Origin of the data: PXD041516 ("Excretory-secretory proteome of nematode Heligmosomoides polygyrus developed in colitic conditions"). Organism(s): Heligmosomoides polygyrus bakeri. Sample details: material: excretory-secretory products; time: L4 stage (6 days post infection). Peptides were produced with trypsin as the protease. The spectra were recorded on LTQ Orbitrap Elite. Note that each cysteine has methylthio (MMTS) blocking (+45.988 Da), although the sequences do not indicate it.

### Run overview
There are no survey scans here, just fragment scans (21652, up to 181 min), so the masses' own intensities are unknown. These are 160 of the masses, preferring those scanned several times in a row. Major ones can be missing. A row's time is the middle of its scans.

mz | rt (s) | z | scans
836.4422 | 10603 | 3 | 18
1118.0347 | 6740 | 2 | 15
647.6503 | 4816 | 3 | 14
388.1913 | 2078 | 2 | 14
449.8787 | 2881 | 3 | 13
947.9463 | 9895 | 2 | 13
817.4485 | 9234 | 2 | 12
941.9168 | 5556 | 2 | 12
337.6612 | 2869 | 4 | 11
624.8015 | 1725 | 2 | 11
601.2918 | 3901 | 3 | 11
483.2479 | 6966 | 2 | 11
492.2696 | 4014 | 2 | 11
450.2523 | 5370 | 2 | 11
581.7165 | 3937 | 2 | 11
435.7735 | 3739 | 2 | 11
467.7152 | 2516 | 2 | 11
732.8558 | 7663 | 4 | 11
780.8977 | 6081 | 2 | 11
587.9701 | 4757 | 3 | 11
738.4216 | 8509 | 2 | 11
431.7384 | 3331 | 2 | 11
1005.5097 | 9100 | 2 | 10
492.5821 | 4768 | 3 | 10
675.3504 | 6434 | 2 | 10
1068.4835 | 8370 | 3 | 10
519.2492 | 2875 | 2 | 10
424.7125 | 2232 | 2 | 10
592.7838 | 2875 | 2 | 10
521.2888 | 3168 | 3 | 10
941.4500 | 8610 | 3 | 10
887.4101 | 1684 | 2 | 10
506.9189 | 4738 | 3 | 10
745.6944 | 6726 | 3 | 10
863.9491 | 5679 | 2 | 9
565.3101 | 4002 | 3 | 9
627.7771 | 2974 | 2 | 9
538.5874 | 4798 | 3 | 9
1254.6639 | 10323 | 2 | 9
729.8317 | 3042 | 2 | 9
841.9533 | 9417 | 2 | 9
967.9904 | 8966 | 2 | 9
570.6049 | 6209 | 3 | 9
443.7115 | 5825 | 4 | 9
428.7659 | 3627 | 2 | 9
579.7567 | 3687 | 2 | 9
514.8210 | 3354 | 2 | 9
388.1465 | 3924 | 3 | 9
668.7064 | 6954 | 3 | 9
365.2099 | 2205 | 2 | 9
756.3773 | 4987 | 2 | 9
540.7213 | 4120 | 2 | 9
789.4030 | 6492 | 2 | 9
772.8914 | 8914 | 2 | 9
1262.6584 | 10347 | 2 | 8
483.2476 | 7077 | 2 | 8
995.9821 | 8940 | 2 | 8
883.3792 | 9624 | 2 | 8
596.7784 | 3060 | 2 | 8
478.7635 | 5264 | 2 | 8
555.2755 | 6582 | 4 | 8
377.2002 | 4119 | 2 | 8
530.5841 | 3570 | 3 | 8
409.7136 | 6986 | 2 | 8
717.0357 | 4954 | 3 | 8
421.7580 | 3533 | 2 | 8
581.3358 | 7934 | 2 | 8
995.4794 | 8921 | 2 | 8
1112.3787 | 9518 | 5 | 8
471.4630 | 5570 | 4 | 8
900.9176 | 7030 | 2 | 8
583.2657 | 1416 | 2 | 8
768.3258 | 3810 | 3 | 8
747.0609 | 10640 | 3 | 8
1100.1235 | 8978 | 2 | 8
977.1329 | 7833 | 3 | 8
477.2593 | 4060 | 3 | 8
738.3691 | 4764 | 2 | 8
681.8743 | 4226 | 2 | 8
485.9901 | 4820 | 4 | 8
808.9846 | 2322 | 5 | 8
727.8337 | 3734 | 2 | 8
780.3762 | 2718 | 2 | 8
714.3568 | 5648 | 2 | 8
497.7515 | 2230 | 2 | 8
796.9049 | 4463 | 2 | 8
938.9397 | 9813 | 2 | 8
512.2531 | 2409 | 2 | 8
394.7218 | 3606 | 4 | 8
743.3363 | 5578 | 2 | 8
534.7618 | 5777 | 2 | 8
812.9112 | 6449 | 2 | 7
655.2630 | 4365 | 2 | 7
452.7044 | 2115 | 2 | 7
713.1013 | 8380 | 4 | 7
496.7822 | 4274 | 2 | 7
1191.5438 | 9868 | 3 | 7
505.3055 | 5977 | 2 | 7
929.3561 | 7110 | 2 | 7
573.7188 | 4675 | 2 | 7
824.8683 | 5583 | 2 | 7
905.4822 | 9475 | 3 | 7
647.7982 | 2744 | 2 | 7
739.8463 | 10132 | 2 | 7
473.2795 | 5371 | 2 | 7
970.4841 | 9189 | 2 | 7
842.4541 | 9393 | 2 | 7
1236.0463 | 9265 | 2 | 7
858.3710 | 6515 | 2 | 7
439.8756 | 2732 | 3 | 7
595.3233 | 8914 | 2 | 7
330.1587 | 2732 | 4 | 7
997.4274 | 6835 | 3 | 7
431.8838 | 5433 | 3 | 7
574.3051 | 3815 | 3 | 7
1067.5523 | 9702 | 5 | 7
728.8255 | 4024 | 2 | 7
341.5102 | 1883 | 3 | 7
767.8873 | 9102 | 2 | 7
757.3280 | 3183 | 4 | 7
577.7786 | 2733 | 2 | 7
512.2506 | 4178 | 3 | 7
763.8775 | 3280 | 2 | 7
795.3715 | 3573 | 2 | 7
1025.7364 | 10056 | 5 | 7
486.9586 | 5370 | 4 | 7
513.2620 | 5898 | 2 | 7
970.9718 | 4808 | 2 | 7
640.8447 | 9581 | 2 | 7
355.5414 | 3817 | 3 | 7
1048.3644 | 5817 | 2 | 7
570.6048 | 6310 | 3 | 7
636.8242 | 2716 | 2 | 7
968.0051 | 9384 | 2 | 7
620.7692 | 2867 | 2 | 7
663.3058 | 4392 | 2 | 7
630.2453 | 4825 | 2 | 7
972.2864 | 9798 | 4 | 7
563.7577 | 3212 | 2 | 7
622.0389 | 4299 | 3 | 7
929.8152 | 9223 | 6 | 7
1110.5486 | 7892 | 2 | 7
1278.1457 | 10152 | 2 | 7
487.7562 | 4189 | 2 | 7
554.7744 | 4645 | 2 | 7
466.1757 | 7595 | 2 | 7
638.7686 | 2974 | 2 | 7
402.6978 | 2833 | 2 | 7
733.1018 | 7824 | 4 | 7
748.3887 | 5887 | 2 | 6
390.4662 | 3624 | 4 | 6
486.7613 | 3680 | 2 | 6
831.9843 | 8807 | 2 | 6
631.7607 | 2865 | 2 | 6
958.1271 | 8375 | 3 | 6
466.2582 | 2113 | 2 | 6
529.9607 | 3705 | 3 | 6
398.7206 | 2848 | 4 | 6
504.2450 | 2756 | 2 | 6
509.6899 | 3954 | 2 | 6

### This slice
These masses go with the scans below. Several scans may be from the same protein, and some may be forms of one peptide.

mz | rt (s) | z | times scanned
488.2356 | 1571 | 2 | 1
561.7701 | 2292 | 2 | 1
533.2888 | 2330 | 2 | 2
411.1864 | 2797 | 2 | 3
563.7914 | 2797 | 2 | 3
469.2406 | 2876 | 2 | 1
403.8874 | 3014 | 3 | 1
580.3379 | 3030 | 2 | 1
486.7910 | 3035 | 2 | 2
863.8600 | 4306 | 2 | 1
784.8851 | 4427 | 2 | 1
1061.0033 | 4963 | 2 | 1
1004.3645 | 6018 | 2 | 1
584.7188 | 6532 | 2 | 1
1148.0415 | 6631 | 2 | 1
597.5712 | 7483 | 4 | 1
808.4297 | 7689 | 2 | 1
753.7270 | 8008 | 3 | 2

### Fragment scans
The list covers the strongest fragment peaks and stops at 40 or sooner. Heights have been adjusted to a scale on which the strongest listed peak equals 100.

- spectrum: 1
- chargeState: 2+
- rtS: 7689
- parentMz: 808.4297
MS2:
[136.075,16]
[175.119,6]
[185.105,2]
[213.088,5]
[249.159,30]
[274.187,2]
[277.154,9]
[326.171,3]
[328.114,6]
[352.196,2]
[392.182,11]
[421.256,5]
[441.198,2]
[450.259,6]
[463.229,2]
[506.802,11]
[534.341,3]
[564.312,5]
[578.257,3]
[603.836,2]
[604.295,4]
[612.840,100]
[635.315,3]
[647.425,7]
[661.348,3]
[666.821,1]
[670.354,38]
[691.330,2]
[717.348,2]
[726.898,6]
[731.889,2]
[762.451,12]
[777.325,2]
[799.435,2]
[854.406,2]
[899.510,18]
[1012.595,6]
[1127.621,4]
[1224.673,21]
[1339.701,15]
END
Peptide call: YIDPDLHDLLFVR (0.99)
Annotation:
- y10^2, 612.840
- y11^2, 670.354
- a2, 249.159
- y10, 1224.673
- y7, 899.510
- imm Y, 136.075
- y11, 1339.701
- y6, 762.451
- b3, 392.182
- y8^2, 506.802
- b2, 277.154
- y5, 647.425
- y8, 1012.595
- y1, 175.119
- internal DPD, 328.114
- y12^2, 726.898
- y7^2, 450.259
- y3, 421.256
- y9^2, 564.312
- internal DP, 213.088
- y9, 1127.621
- y4, 534.341
- y11-H2O^2, 661.348
- internal IDP, 326.171
- internal PDLHD, 578.257
- y10-H2O^2, 603.836
- b6, 717.348
- y2, 274.187
- internal IDPD, 441.198
- b7, 854.406
- internal PDLH, 463.229

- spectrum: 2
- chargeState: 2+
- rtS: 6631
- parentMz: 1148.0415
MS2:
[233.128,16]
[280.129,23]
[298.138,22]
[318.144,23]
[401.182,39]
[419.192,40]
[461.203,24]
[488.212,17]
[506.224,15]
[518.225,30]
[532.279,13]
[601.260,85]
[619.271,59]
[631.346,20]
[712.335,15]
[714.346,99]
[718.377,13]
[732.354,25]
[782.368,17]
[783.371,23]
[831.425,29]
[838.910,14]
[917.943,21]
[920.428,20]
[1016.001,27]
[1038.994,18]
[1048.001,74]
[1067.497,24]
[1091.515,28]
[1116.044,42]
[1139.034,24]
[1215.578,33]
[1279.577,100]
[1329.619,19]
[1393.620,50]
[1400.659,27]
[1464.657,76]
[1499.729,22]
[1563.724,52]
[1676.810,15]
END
Peptide call: [Acetyl]-ASPYGTIVANPDFHAAM[Oxidation]FAEK (0.99)
Annotation:
- y11, 1279.577
- b7-H2O, 714.346
- b6-H2O, 601.260
- y13, 1464.657
- y19^2, 1048.001
- b6, 619.271
- y14, 1563.724
- y12, 1393.620
- precursor-CH4SO^2, 1116.044
- internal PYGT, 419.192
- y11-CH4SO, 1215.578
- b5, 518.225
- b8, 831.425
- y20^2, 1091.515
- y13-CH4SO, 1400.659
- y19-CH4SO^2, 1016.001
- b7, 732.354
- precursor-H2O^2, 1139.034
- y9, 1067.497
- b4, 461.203
- b3-H2O, 280.129
- y7, 783.371
- internal PYG, 318.144
- b3, 298.138
- y14-CH4SO, 1499.729
- y17^2, 917.943
- y8, 920.428
- internal PYGTIV, 631.346
- y12-CH4SO, 1329.619
- y19-H2O^2, 1038.994
- y14^2, 782.368
- y6, 712.335
- y15, 1676.810
- y15^2, 838.910
- internal PYGTI, 532.279

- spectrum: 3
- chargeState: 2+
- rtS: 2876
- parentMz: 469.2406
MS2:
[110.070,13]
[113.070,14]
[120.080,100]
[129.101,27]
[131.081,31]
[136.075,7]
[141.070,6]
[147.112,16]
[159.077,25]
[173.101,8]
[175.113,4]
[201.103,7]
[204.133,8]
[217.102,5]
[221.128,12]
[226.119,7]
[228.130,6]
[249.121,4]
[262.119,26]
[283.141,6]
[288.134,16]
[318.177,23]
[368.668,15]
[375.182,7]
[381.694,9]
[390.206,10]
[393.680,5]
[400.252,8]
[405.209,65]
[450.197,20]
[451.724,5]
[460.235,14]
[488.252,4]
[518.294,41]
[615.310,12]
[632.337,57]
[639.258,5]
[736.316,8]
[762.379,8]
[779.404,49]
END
Peptide call: GTFNLSGNK (0.99)
Annotation:
- imm F, 120.080
- y4, 405.209
- y6, 632.337
- y7, 779.404
- y5, 518.294
- a2, 131.081
- y1-H2O, 129.101
- internal FN, 262.119
- b2, 159.077
- y3, 318.177
- b3-H2O, 288.134
- y1, 147.112
- precursor-H2O^2, 460.235
- internal TF-CO, 221.128
- y6-NH3, 615.310
- y7^2, 390.206
- y7-NH3^2, 381.694
- y7-NH3, 762.379
- internal TF, 249.121

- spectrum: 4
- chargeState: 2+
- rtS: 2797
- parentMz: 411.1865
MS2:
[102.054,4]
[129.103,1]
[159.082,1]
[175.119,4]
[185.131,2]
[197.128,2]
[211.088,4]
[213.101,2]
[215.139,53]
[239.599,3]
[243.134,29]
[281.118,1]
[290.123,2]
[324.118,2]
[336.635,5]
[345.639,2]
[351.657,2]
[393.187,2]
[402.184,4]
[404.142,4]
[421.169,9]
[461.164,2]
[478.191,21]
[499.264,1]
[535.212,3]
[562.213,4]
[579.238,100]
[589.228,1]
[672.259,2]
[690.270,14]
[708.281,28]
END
Peptide call: LETGPCR (0.99)
Annotation:
- y5, 579.238
- a2, 215.139
- b2, 243.134
- y6, 708.281
- y4, 478.191
- y6-H2O, 690.270
- y3, 421.169
- y1, 175.119
- imm E, 102.054
- y3-NH3, 404.142
- precursor-H2O^2, 402.184
- y5-NH3, 562.213
- y4^2, 239.599
- y4-NH3, 461.164
- y5^2, 290.123
- y2, 324.118
- y6-H2O^2, 345.639
- y5-H2O^2, 281.118

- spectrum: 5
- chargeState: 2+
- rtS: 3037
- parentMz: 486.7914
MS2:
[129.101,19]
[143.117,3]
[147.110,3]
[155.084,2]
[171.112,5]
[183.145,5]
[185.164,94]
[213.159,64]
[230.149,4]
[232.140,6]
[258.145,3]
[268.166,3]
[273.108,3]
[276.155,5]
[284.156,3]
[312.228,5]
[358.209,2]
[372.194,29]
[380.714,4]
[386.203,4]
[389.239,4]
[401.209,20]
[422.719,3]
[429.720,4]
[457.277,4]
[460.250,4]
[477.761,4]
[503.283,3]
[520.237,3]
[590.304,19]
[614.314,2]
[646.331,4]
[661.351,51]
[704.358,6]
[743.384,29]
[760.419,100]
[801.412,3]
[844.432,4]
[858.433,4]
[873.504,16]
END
Peptide call: VLVASNIEK (0.99)
Annotation:
- y7, 760.419
- a2, 185.164
- b2, 213.159
- y6, 661.351
- y1-H2O, 129.101
- y8, 873.504
- b3, 312.228
- y2, 276.155
- internal VA, 171.112
- y3, 389.239
- y7^2, 380.714
- internal ASNI, 386.203
- y4, 503.283
- internal VA-CO, 143.117
- y2-H2O, 258.145

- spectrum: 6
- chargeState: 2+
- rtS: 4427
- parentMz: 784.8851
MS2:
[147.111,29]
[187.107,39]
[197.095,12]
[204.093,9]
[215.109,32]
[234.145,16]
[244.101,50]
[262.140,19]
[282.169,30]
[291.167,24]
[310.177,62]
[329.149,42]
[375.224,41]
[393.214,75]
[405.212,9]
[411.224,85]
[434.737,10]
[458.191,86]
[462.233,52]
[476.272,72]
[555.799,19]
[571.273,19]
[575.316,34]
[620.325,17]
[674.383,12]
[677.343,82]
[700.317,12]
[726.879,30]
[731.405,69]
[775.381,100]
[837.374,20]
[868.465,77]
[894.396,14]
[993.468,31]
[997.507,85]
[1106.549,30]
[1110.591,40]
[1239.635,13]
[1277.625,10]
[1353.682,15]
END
Peptide call: none found

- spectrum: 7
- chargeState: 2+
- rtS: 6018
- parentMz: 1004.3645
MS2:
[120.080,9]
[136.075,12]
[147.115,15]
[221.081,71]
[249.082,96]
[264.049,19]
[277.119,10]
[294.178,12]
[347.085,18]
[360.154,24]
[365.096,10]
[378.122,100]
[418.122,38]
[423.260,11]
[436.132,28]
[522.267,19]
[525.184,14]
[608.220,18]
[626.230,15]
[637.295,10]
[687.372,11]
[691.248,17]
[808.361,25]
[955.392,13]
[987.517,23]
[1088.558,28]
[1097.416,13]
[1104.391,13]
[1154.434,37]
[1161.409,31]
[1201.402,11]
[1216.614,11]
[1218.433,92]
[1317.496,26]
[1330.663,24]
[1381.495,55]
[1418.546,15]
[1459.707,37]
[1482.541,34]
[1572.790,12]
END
Peptide call: CVEFTYGGCM[Oxidation]GNDNNFK selected as M+1 (0.99)
Annotation:
- y11, 1218.433
- a2, 221.081
- y12, 1381.495
- y11-CH4SO, 1154.434
- y13, 1482.541
- y10, 1161.409
- y12-CH4SO, 1317.496
- y7, 808.361
- internal GGC, 264.049
- y4, 522.267
- b5-H2O, 608.220
- y12^2, 691.248
- b5, 626.230
- y1, 147.115
- y13-CH4SO, 1418.546
- b4, 525.184
- y8, 955.392
- y10-CH4SO, 1097.416
- y9, 1104.391
- imm Y, 136.075
- y2, 294.178
- y11-NH3, 1201.402
- internal EF, 277.119
- y5, 637.295
- imm F, 120.080

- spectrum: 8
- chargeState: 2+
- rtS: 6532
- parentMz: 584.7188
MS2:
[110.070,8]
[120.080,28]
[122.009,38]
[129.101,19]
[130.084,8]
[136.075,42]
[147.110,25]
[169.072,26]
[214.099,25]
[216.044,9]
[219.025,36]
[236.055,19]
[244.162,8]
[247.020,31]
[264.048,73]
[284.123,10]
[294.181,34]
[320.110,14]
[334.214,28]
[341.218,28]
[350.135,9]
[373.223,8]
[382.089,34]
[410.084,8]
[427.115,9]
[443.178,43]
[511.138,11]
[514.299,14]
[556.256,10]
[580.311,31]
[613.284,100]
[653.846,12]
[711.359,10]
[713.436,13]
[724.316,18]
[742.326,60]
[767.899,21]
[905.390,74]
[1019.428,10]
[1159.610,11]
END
Peptide call: CNYEGLCFK (0.99)
Annotation:
- y5, 613.284
- y7, 905.390
- b2, 264.048
- y6, 742.326
- y3, 443.178
- imm Y, 136.075
- a1, 122.009
- y2, 294.181
- b2-NH3, 247.020
- imm F, 120.080
- a2, 236.055
- y1-H2O, 129.101
- y6-H2O, 724.316
- internal GLC, 320.110
- y4, 556.256
- y8, 1019.428
- b3, 427.115
- internal YEG, 350.135
- b3-NH3, 410.084

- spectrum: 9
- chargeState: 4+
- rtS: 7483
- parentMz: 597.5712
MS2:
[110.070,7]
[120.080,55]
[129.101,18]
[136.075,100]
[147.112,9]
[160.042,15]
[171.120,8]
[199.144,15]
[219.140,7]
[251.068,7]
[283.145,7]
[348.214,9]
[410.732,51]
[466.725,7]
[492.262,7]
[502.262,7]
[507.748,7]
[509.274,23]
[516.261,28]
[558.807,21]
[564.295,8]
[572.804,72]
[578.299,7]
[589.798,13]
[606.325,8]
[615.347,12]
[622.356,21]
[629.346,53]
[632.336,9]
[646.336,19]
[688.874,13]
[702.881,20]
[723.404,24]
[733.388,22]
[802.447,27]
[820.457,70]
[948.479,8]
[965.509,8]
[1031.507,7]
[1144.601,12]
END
Peptide call: KYDAKPNDVIIFYPTLFQSK (0.99)
Annotation:
- imm Y, 136.075
- b10^2, 572.804
- y7, 820.457
- imm F, 120.080
- b11^2, 629.346
- y7^2, 410.732
- b9^2, 516.261
- y7-H2O, 802.447
- y6, 723.404
- y4, 509.274
- y5, 622.356
- b12^2, 702.881
- y1-H2O, 129.101
- b10, 1144.601
- y1, 147.112
- y8-H2O, 965.509
- b10-NH3^2, 564.295
- b5, 606.325
- b8^2, 466.725
- b9, 1031.507
- b9-NH3^2, 507.748
- y8^2, 492.262

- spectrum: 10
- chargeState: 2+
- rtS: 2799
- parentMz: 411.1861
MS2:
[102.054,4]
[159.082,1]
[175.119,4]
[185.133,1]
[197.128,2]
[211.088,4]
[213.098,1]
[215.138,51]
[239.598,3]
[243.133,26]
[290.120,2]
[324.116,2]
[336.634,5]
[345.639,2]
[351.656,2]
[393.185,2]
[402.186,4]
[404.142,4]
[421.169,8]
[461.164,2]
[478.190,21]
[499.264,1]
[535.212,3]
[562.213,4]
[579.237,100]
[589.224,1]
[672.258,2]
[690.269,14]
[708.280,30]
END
The same precursor as scan 4 and at about the same time. The peaks in common include that scan's y1, y2, y3, y4, y4^2, y5, y5^2 and y6.
Peptide call: LETGPCR (0.99)
Annotation:
- y5, 579.237
- a2, 215.138
- y6, 708.280
- b2, 243.133
- y4, 478.190
- y6-H2O, 690.269
- y3, 421.169
- y3-NH3, 404.142
- y1, 175.119
- y5-NH3, 562.213
- imm E, 102.054
- y4^2, 239.598
- y4-NH3, 461.164
- y2, 324.116
- y5^2, 290.120
- y6-H2O^2, 345.639

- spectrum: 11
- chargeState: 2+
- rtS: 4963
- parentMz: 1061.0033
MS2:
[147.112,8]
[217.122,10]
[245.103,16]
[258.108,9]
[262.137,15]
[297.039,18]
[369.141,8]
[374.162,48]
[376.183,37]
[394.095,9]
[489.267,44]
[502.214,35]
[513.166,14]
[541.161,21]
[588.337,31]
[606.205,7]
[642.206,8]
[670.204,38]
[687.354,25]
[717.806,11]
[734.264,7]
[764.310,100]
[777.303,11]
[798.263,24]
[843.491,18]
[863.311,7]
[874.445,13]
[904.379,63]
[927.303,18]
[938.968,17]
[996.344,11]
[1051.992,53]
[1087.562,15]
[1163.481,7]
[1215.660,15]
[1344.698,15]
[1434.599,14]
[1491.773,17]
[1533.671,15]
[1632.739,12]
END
Peptide call: DEEQQFEKEDGVVVLNDK (0.99)
Annotation:
- precursor-H2O^2, 1051.992
- y4, 489.267
- y3, 376.183
- internal EKED, 502.214
- y5, 588.337
- y8, 843.491
- y16^2, 938.968
- y13, 1491.773
- y12, 1344.698
- y10, 1087.562
- b13, 1533.671
- y11, 1215.660
- y2, 262.137
- b12, 1434.599
- y15^2, 874.445
- b14, 1632.739
- b6, 777.303
- b12^2, 717.806
- internal EQ, 258.108
- y1, 147.112
- b9, 1163.481

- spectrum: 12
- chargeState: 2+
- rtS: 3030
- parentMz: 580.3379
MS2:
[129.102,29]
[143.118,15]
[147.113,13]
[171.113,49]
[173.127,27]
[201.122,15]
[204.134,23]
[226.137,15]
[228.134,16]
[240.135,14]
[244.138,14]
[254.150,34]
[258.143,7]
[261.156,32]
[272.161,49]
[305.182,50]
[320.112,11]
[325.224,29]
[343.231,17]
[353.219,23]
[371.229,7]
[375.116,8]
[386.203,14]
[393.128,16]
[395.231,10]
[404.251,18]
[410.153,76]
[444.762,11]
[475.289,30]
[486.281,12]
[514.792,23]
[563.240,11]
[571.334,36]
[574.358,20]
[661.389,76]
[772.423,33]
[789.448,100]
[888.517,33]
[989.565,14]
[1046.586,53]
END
Peptide call: IGTVQSVAVTGK (0.99)
Annotation:
- y8, 789.448
- y7, 661.389
- y11, 1046.586
- y3, 305.182
- b3, 272.161
- b2, 171.113
- precursor-H2O^2, 571.334
- b3-H2O, 254.150
- y9, 888.517
- y8-NH3, 772.423
- y5, 475.289
- y1-H2O, 129.102
- y11-H2O^2, 514.792
- y2, 204.134
- b4-H2O, 353.219
- y6, 574.358
- y4, 404.251
- internal VQ, 228.134
- a2, 143.118
- internal TV, 201.122
- internal GTV-H2O, 240.135
- internal GTVQ, 386.203
- y10, 989.565
- y1, 147.113
- y10-H2O^2, 486.281
- y9^2, 444.762
- y8^2, 395.231
- b4, 371.229
- internal GTV, 258.143

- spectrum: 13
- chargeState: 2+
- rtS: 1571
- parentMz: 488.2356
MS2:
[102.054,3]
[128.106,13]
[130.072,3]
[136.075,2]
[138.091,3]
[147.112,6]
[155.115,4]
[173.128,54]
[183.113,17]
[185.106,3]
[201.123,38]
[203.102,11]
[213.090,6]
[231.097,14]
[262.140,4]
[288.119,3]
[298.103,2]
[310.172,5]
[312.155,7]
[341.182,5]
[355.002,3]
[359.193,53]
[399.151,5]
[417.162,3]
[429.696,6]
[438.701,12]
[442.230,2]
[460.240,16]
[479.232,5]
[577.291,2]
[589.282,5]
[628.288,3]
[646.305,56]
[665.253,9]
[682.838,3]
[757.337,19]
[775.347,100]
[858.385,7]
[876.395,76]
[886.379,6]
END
Peptide call: VTEGETPDK (0.99)
Annotation:
- y7, 775.347
- y8, 876.395
- y6, 646.305
- a2, 173.128
- y3, 359.193
- b2, 201.123
- y7-H2O, 757.337
- b2-H2O, 183.113
- y4, 460.240
- internal TE, 231.097
- y8^2, 438.701
- internal TE-CO, 203.102
- y8-H2O, 858.385
- b3-H2O, 312.155
- y1, 147.112
- y8-H2O^2, 429.696
- precursor-H2O^2, 479.232
- y5, 589.282
- y3-H2O, 341.182
- y2, 262.140
- imm E, 102.054
- internal TEG, 288.119
- internal TEGE, 417.162
- y6-H2O, 628.288
- y4-H2O, 442.230

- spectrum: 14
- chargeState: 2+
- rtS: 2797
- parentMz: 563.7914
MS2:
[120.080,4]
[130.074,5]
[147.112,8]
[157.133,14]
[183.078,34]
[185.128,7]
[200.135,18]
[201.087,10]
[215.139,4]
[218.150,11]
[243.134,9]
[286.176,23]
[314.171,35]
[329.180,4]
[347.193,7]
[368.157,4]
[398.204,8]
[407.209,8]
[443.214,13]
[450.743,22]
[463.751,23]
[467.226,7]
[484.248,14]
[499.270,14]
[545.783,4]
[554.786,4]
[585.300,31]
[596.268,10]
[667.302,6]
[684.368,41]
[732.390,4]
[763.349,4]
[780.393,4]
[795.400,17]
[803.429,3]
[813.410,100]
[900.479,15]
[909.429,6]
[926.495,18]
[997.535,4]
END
Peptide call: [Acetyl]-SAIEVTHEAK (0.99)
Annotation:
- y7, 813.410
- y6, 684.368
- b3, 314.171
- b2-H2O, 183.078
- y5, 585.300
- y8^2, 463.751
- a3, 286.176
- y8, 926.495
- y7-H2O, 795.400
- y4, 484.248
- y9^2, 499.270
- internal AI-CO, 157.133
- b4, 443.214
- y2, 218.150
- b2, 201.087
- internal IE, 243.134
- y7^2, 407.209
- y7-H2O^2, 398.204
- y1, 147.112
- internal AI, 185.128
- y4-NH3, 467.226
- y3, 347.193
- b8, 909.429
- internal IE-CO, 215.139
- precursor-H2O^2, 554.786
- y9, 997.535
- y3-H2O, 329.180
- b7, 780.393
- internal THE, 368.157

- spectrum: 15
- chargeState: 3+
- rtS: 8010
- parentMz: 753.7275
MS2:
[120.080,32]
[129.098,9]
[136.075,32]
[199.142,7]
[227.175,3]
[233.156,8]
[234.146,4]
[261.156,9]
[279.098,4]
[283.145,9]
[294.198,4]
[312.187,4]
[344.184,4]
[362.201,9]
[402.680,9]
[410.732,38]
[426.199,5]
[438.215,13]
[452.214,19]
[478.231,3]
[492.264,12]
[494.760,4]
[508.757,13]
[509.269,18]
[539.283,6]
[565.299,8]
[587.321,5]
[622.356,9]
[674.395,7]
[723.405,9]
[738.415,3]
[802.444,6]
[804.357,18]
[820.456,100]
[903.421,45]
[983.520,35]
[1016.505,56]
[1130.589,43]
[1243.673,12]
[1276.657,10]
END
Relative to scan 9, this peptide measures about 128.10 Da lighter. The peaks in common include scan 9's y4, y5, y6, y7, y7^2 and y8^2. Moved by the same mass, divided by the ion's charge: that scan's b5 to 478.231 (b4 here), b8^2 to 402.680 (b7^2 here), b9 to 903.421 (b8 here), b9^2 to 452.214 (b8^2 here), b10 to 1016.505 (b9 here).
Peptide call: YDAKPNDVIIFYPTLFQSK (0.99)
Annotation:
- y7, 820.456
- b9, 1016.505
- b8, 903.421
- y9, 1130.589
- y7^2, 410.732
- y8, 983.520
- imm F, 120.080
- imm Y, 136.075
- b8^2, 452.214
- b7, 804.357
- y4, 509.269
- b9^2, 508.757
- y10, 1243.673
- y8^2, 492.264
- b11, 1276.657
- y6, 723.405
- b7^2, 402.680
- y5, 622.356
- y3, 362.201
- b10^2, 565.299
- internal PNDVI, 539.283
- y7-H2O, 802.444
- internal PNDV, 426.199
- internal PTLFQ, 587.321
- y2, 234.146
- b2, 279.098
- internal II, 227.175
- b4, 478.231

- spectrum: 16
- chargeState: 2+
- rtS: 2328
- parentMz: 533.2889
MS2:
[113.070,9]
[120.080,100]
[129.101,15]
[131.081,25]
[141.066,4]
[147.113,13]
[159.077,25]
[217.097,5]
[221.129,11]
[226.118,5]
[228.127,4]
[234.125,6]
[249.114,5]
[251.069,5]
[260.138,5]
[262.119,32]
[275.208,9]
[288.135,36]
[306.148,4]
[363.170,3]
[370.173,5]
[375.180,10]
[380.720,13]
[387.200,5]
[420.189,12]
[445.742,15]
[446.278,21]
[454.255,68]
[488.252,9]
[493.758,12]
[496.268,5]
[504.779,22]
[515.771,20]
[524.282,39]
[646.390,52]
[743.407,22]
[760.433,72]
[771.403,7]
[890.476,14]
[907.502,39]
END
Compared with scan 3, the neutral mass is about 128.10 Da heavier. Shared peaks include scan 3's b2 and y1. Shifted by that mass, divided by the ion's charge: scan 3's y3 to 446.278 (y4 here), y5 to 646.390 (y6 here), y6 to 760.433 (y7 here), y7 to 907.502 (y8 here), y7^2 to 454.255 (y8^2 here).
Peptide call: GTFNLSGNKK (0.99)
Annotation:
- imm F, 120.080
- y7, 760.433
- y8^2, 454.255
- y6, 646.390
- y8, 907.502
- precursor-H2O^2, 524.282
- b3-H2O, 288.135
- internal FN, 262.119
- a2, 131.081
- b2, 159.077
- y9^2, 504.779
- y7-NH3, 743.407
- y4, 446.278
- y1-H2O, 129.101
- y8-NH3^2, 445.742
- y8-NH3, 890.476
- y1, 147.113
- y7^2, 380.720
- b4, 420.189
- y2, 275.208
- internal FN-CO, 234.125
- internal SGNK, 387.200
- y9-NH3^2, 496.268
- b2-H2O, 141.066
- b3, 306.148

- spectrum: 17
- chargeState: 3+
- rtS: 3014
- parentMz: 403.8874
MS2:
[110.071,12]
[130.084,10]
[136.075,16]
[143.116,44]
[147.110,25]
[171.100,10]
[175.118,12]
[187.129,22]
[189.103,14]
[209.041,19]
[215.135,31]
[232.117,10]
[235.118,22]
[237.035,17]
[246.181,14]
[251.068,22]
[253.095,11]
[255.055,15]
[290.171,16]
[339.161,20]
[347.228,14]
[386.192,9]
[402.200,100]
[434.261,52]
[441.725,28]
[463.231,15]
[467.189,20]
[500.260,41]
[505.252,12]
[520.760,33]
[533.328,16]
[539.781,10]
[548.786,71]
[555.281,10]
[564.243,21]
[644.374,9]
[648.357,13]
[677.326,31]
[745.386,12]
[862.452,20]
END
Peptide call: LPHDVDVSTVK (0.99)
Annotation:
- y10^2, 548.786
- y4, 434.261
- y9^2, 500.260
- b6, 677.326
- y1, 147.110
- internal PH, 235.118
- internal PHDVD, 564.243
- internal HDVD, 467.189
- y8, 862.452
- y5, 533.328
- b4, 463.231
- y3, 347.228
- y2, 246.181
- y6, 648.357
- imm H, 110.071
- internal HD, 253.095
- y10-H2O^2, 539.781
- b4^2, 232.117

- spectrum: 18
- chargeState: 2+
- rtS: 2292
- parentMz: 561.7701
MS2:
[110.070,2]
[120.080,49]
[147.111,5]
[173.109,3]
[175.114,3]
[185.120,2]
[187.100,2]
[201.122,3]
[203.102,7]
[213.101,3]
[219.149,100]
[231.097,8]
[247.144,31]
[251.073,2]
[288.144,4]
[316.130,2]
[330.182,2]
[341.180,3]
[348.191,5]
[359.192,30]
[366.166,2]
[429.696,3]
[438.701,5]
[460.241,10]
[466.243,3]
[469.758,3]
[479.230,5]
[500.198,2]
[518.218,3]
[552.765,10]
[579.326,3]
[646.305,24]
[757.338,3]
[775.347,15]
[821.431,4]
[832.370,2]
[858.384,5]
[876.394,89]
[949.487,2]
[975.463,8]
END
Relative to scan 13, the neutral mass is about 147.07 Da heavier. Shared peaks include that scan's y1, y3, y4, y6, y7, y8 and y8^2. Moved by the same mass: that scan's b2 to 348.191 (b3 here).
Peptide call: FVTEGETPDK (0.99)
Annotation:
- a2, 219.149
- y8, 876.394
- imm F, 120.080
- b2, 247.144
- y3, 359.192
- y6, 646.305
- y7, 775.347
- y4, 460.241
- precursor-H2O^2, 552.765
- internal TE, 231.097
- y9, 975.463
- internal TE-CO, 203.102
- y1, 147.111
- y9-H2O^2, 479.230
- y8^2, 438.701
- y8-H2O, 858.384
- b3, 348.191
- y3-H2O, 341.180
- y7-H2O, 757.338
- y8-H2O^2, 429.696
- internal VT, 201.122
- b3-H2O, 330.182

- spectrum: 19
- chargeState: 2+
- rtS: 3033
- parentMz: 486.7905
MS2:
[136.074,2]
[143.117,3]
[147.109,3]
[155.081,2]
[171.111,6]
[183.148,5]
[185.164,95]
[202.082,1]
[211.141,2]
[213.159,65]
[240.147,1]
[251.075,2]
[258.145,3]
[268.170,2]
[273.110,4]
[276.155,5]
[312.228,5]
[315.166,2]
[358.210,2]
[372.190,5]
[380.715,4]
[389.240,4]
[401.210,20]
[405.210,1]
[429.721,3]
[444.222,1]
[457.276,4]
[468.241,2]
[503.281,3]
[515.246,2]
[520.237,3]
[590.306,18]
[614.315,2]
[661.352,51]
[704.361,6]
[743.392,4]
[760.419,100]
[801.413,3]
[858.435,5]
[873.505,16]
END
Same precursor as scan 5 and at about the same time. Shared peaks include scan 5's b3, y2, y3, y4, y6, y7, y7^2 and y8.
Peptide call: VLVASNIEK (0.99)
Annotation:
- y7, 760.419
- a2, 185.164
- b2, 213.159
- y6, 661.352
- y8, 873.505
- internal VA, 171.111
- y2, 276.155
- b3, 312.228
- internal VASN, 372.190
- y3, 389.240
- y7-NH3, 743.392
- y7^2, 380.715
- y4, 503.281
- y2-H2O, 258.145
- internal VA-CO, 143.117
- internal SNI, 315.166
- internal SN, 202.082

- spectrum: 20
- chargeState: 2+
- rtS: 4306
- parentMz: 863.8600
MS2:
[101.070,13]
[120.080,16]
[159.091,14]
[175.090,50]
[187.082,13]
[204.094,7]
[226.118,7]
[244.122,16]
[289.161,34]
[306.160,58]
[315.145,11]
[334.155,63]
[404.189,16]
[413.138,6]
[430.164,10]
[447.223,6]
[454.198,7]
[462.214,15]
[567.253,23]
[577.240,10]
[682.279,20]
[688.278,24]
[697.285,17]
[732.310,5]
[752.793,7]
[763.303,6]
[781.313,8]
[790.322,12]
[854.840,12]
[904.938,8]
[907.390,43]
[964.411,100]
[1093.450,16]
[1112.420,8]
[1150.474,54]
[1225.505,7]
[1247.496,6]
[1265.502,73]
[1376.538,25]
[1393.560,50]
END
Peptide call: FWQDGEGPQDYDGGR (0.99)
Annotation:
- y9, 964.411
- y12, 1265.502
- b2, 334.155
- a2, 306.160
- y11, 1150.474
- y13, 1393.560
- y8, 907.390
- y3, 289.161
- y13-NH3, 1376.538
- y13-H2O^2, 688.278
- y5, 567.253
- y6, 682.279
- y13^2, 697.285
- y10, 1093.450
- y4, 404.189
- imm F, 120.080
- b3, 462.214
- imm W, 159.091
- imm Q, 101.070
- y14^2, 790.322
- internal WQ, 315.145
- b4, 577.240
- y14-H2O^2, 781.313
- y8^2, 454.198
- internal PQ, 226.118
- b6, 763.303
- y12-H2O, 1247.496

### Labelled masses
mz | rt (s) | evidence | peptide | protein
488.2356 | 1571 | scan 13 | VTEGETPDK | Transthyretin-like family protein (A0A183FWM6)
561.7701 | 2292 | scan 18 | FVTEGETPDK | Transthyretin-like family protein (A0A183FWM6)
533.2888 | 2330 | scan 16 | GTFNLSGNKK | Transthyretin-like family protein (A0A183FWM6)
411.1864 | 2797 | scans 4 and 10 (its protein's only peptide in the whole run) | LETGPCR | Tissue factor pathway inhibitor (A0A183GJ10) (rests on one peptide)
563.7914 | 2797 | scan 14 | [Acetyl]-SAIEVTHEAK | SHSP domain-containing protein (A0A183G281)
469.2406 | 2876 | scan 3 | GTFNLSGNK | Transthyretin-like family protein (A0A183FWM6)
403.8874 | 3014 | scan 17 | LPHDVDVSTVK | SHSP domain-containing protein (A0A183G281)
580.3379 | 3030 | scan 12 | IGTVQSVAVTGK | Transthyretin-like family protein (A0A183FWM6)
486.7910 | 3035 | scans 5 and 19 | VLVASNIEK | Protein disulfide-isomerase (A0A183FHB8)
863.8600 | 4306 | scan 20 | FWQDGEGPQDYDGGR | Protein disulfide-isomerase (A0A183FHB8)
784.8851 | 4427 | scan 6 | unlabelled | -
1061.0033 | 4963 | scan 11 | DEEQQFEKEDGVVVLNDK | Protein disulfide-isomerase (A0A183FHB8)
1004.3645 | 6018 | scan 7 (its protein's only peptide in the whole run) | CVEFTYGGCM[Oxidation]GNDNNFK selected as M+1 | Tissue factor pathway inhibitor (A0A183GJ10) (rests on one peptide)
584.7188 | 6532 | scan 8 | CNYEGLCFK | Transthyretin-like family protein (A0A183FWM6)
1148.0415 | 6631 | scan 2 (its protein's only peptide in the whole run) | [Acetyl]-ASPYGTIVANPDFHAAM[Oxidation]FAEK | PUM-HD domain-containing protein (A0A183GS02) (rests on one peptide)
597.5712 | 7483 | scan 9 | KYDAKPNDVIIFYPTLFQSK | Protein disulfide-isomerase (A0A183FHB8)
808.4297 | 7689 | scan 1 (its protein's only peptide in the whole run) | YIDPDLHDLLFVR | Mitochondrial glyco protein (A0A3P7XSN6) (rests on one peptide)
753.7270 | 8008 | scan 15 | YDAKPNDVIIFYPTLFQSK | Protein disulfide-isomerase (A0A183FHB8)

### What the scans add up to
- Scans 3, 8, 12, 13, 16 and 18: 6 peptides of Transthyretin-like family protein (HPBE_LOCUS12857, A0A183FWM6). These scans cover residues 19-30, 65-74, 89-97 and 107-116 of its 138 residues.
- Scans 4, 7 and 10: 2 peptides of Tissue factor pathway inhibitor (A0A183GJ10). These scans cover residues 54-70 and 113-119 of its 168 residues.
- Scans 5, 9, 11, 15, 19 and 20: 5 peptides of Protein disulfide-isomerase (HPBE_LOCUS6143, A0A183FHB8). These scans cover residues 17-34, 101-115, 307-326 and 493-501 of its 612 residues.
- Scans 14 and 17: 2 peptides of SHSP domain-containing protein (HPBE_LOCUS15379, A0A183G281). These scans cover residues 2-11 and 85-95 of its 112 residues.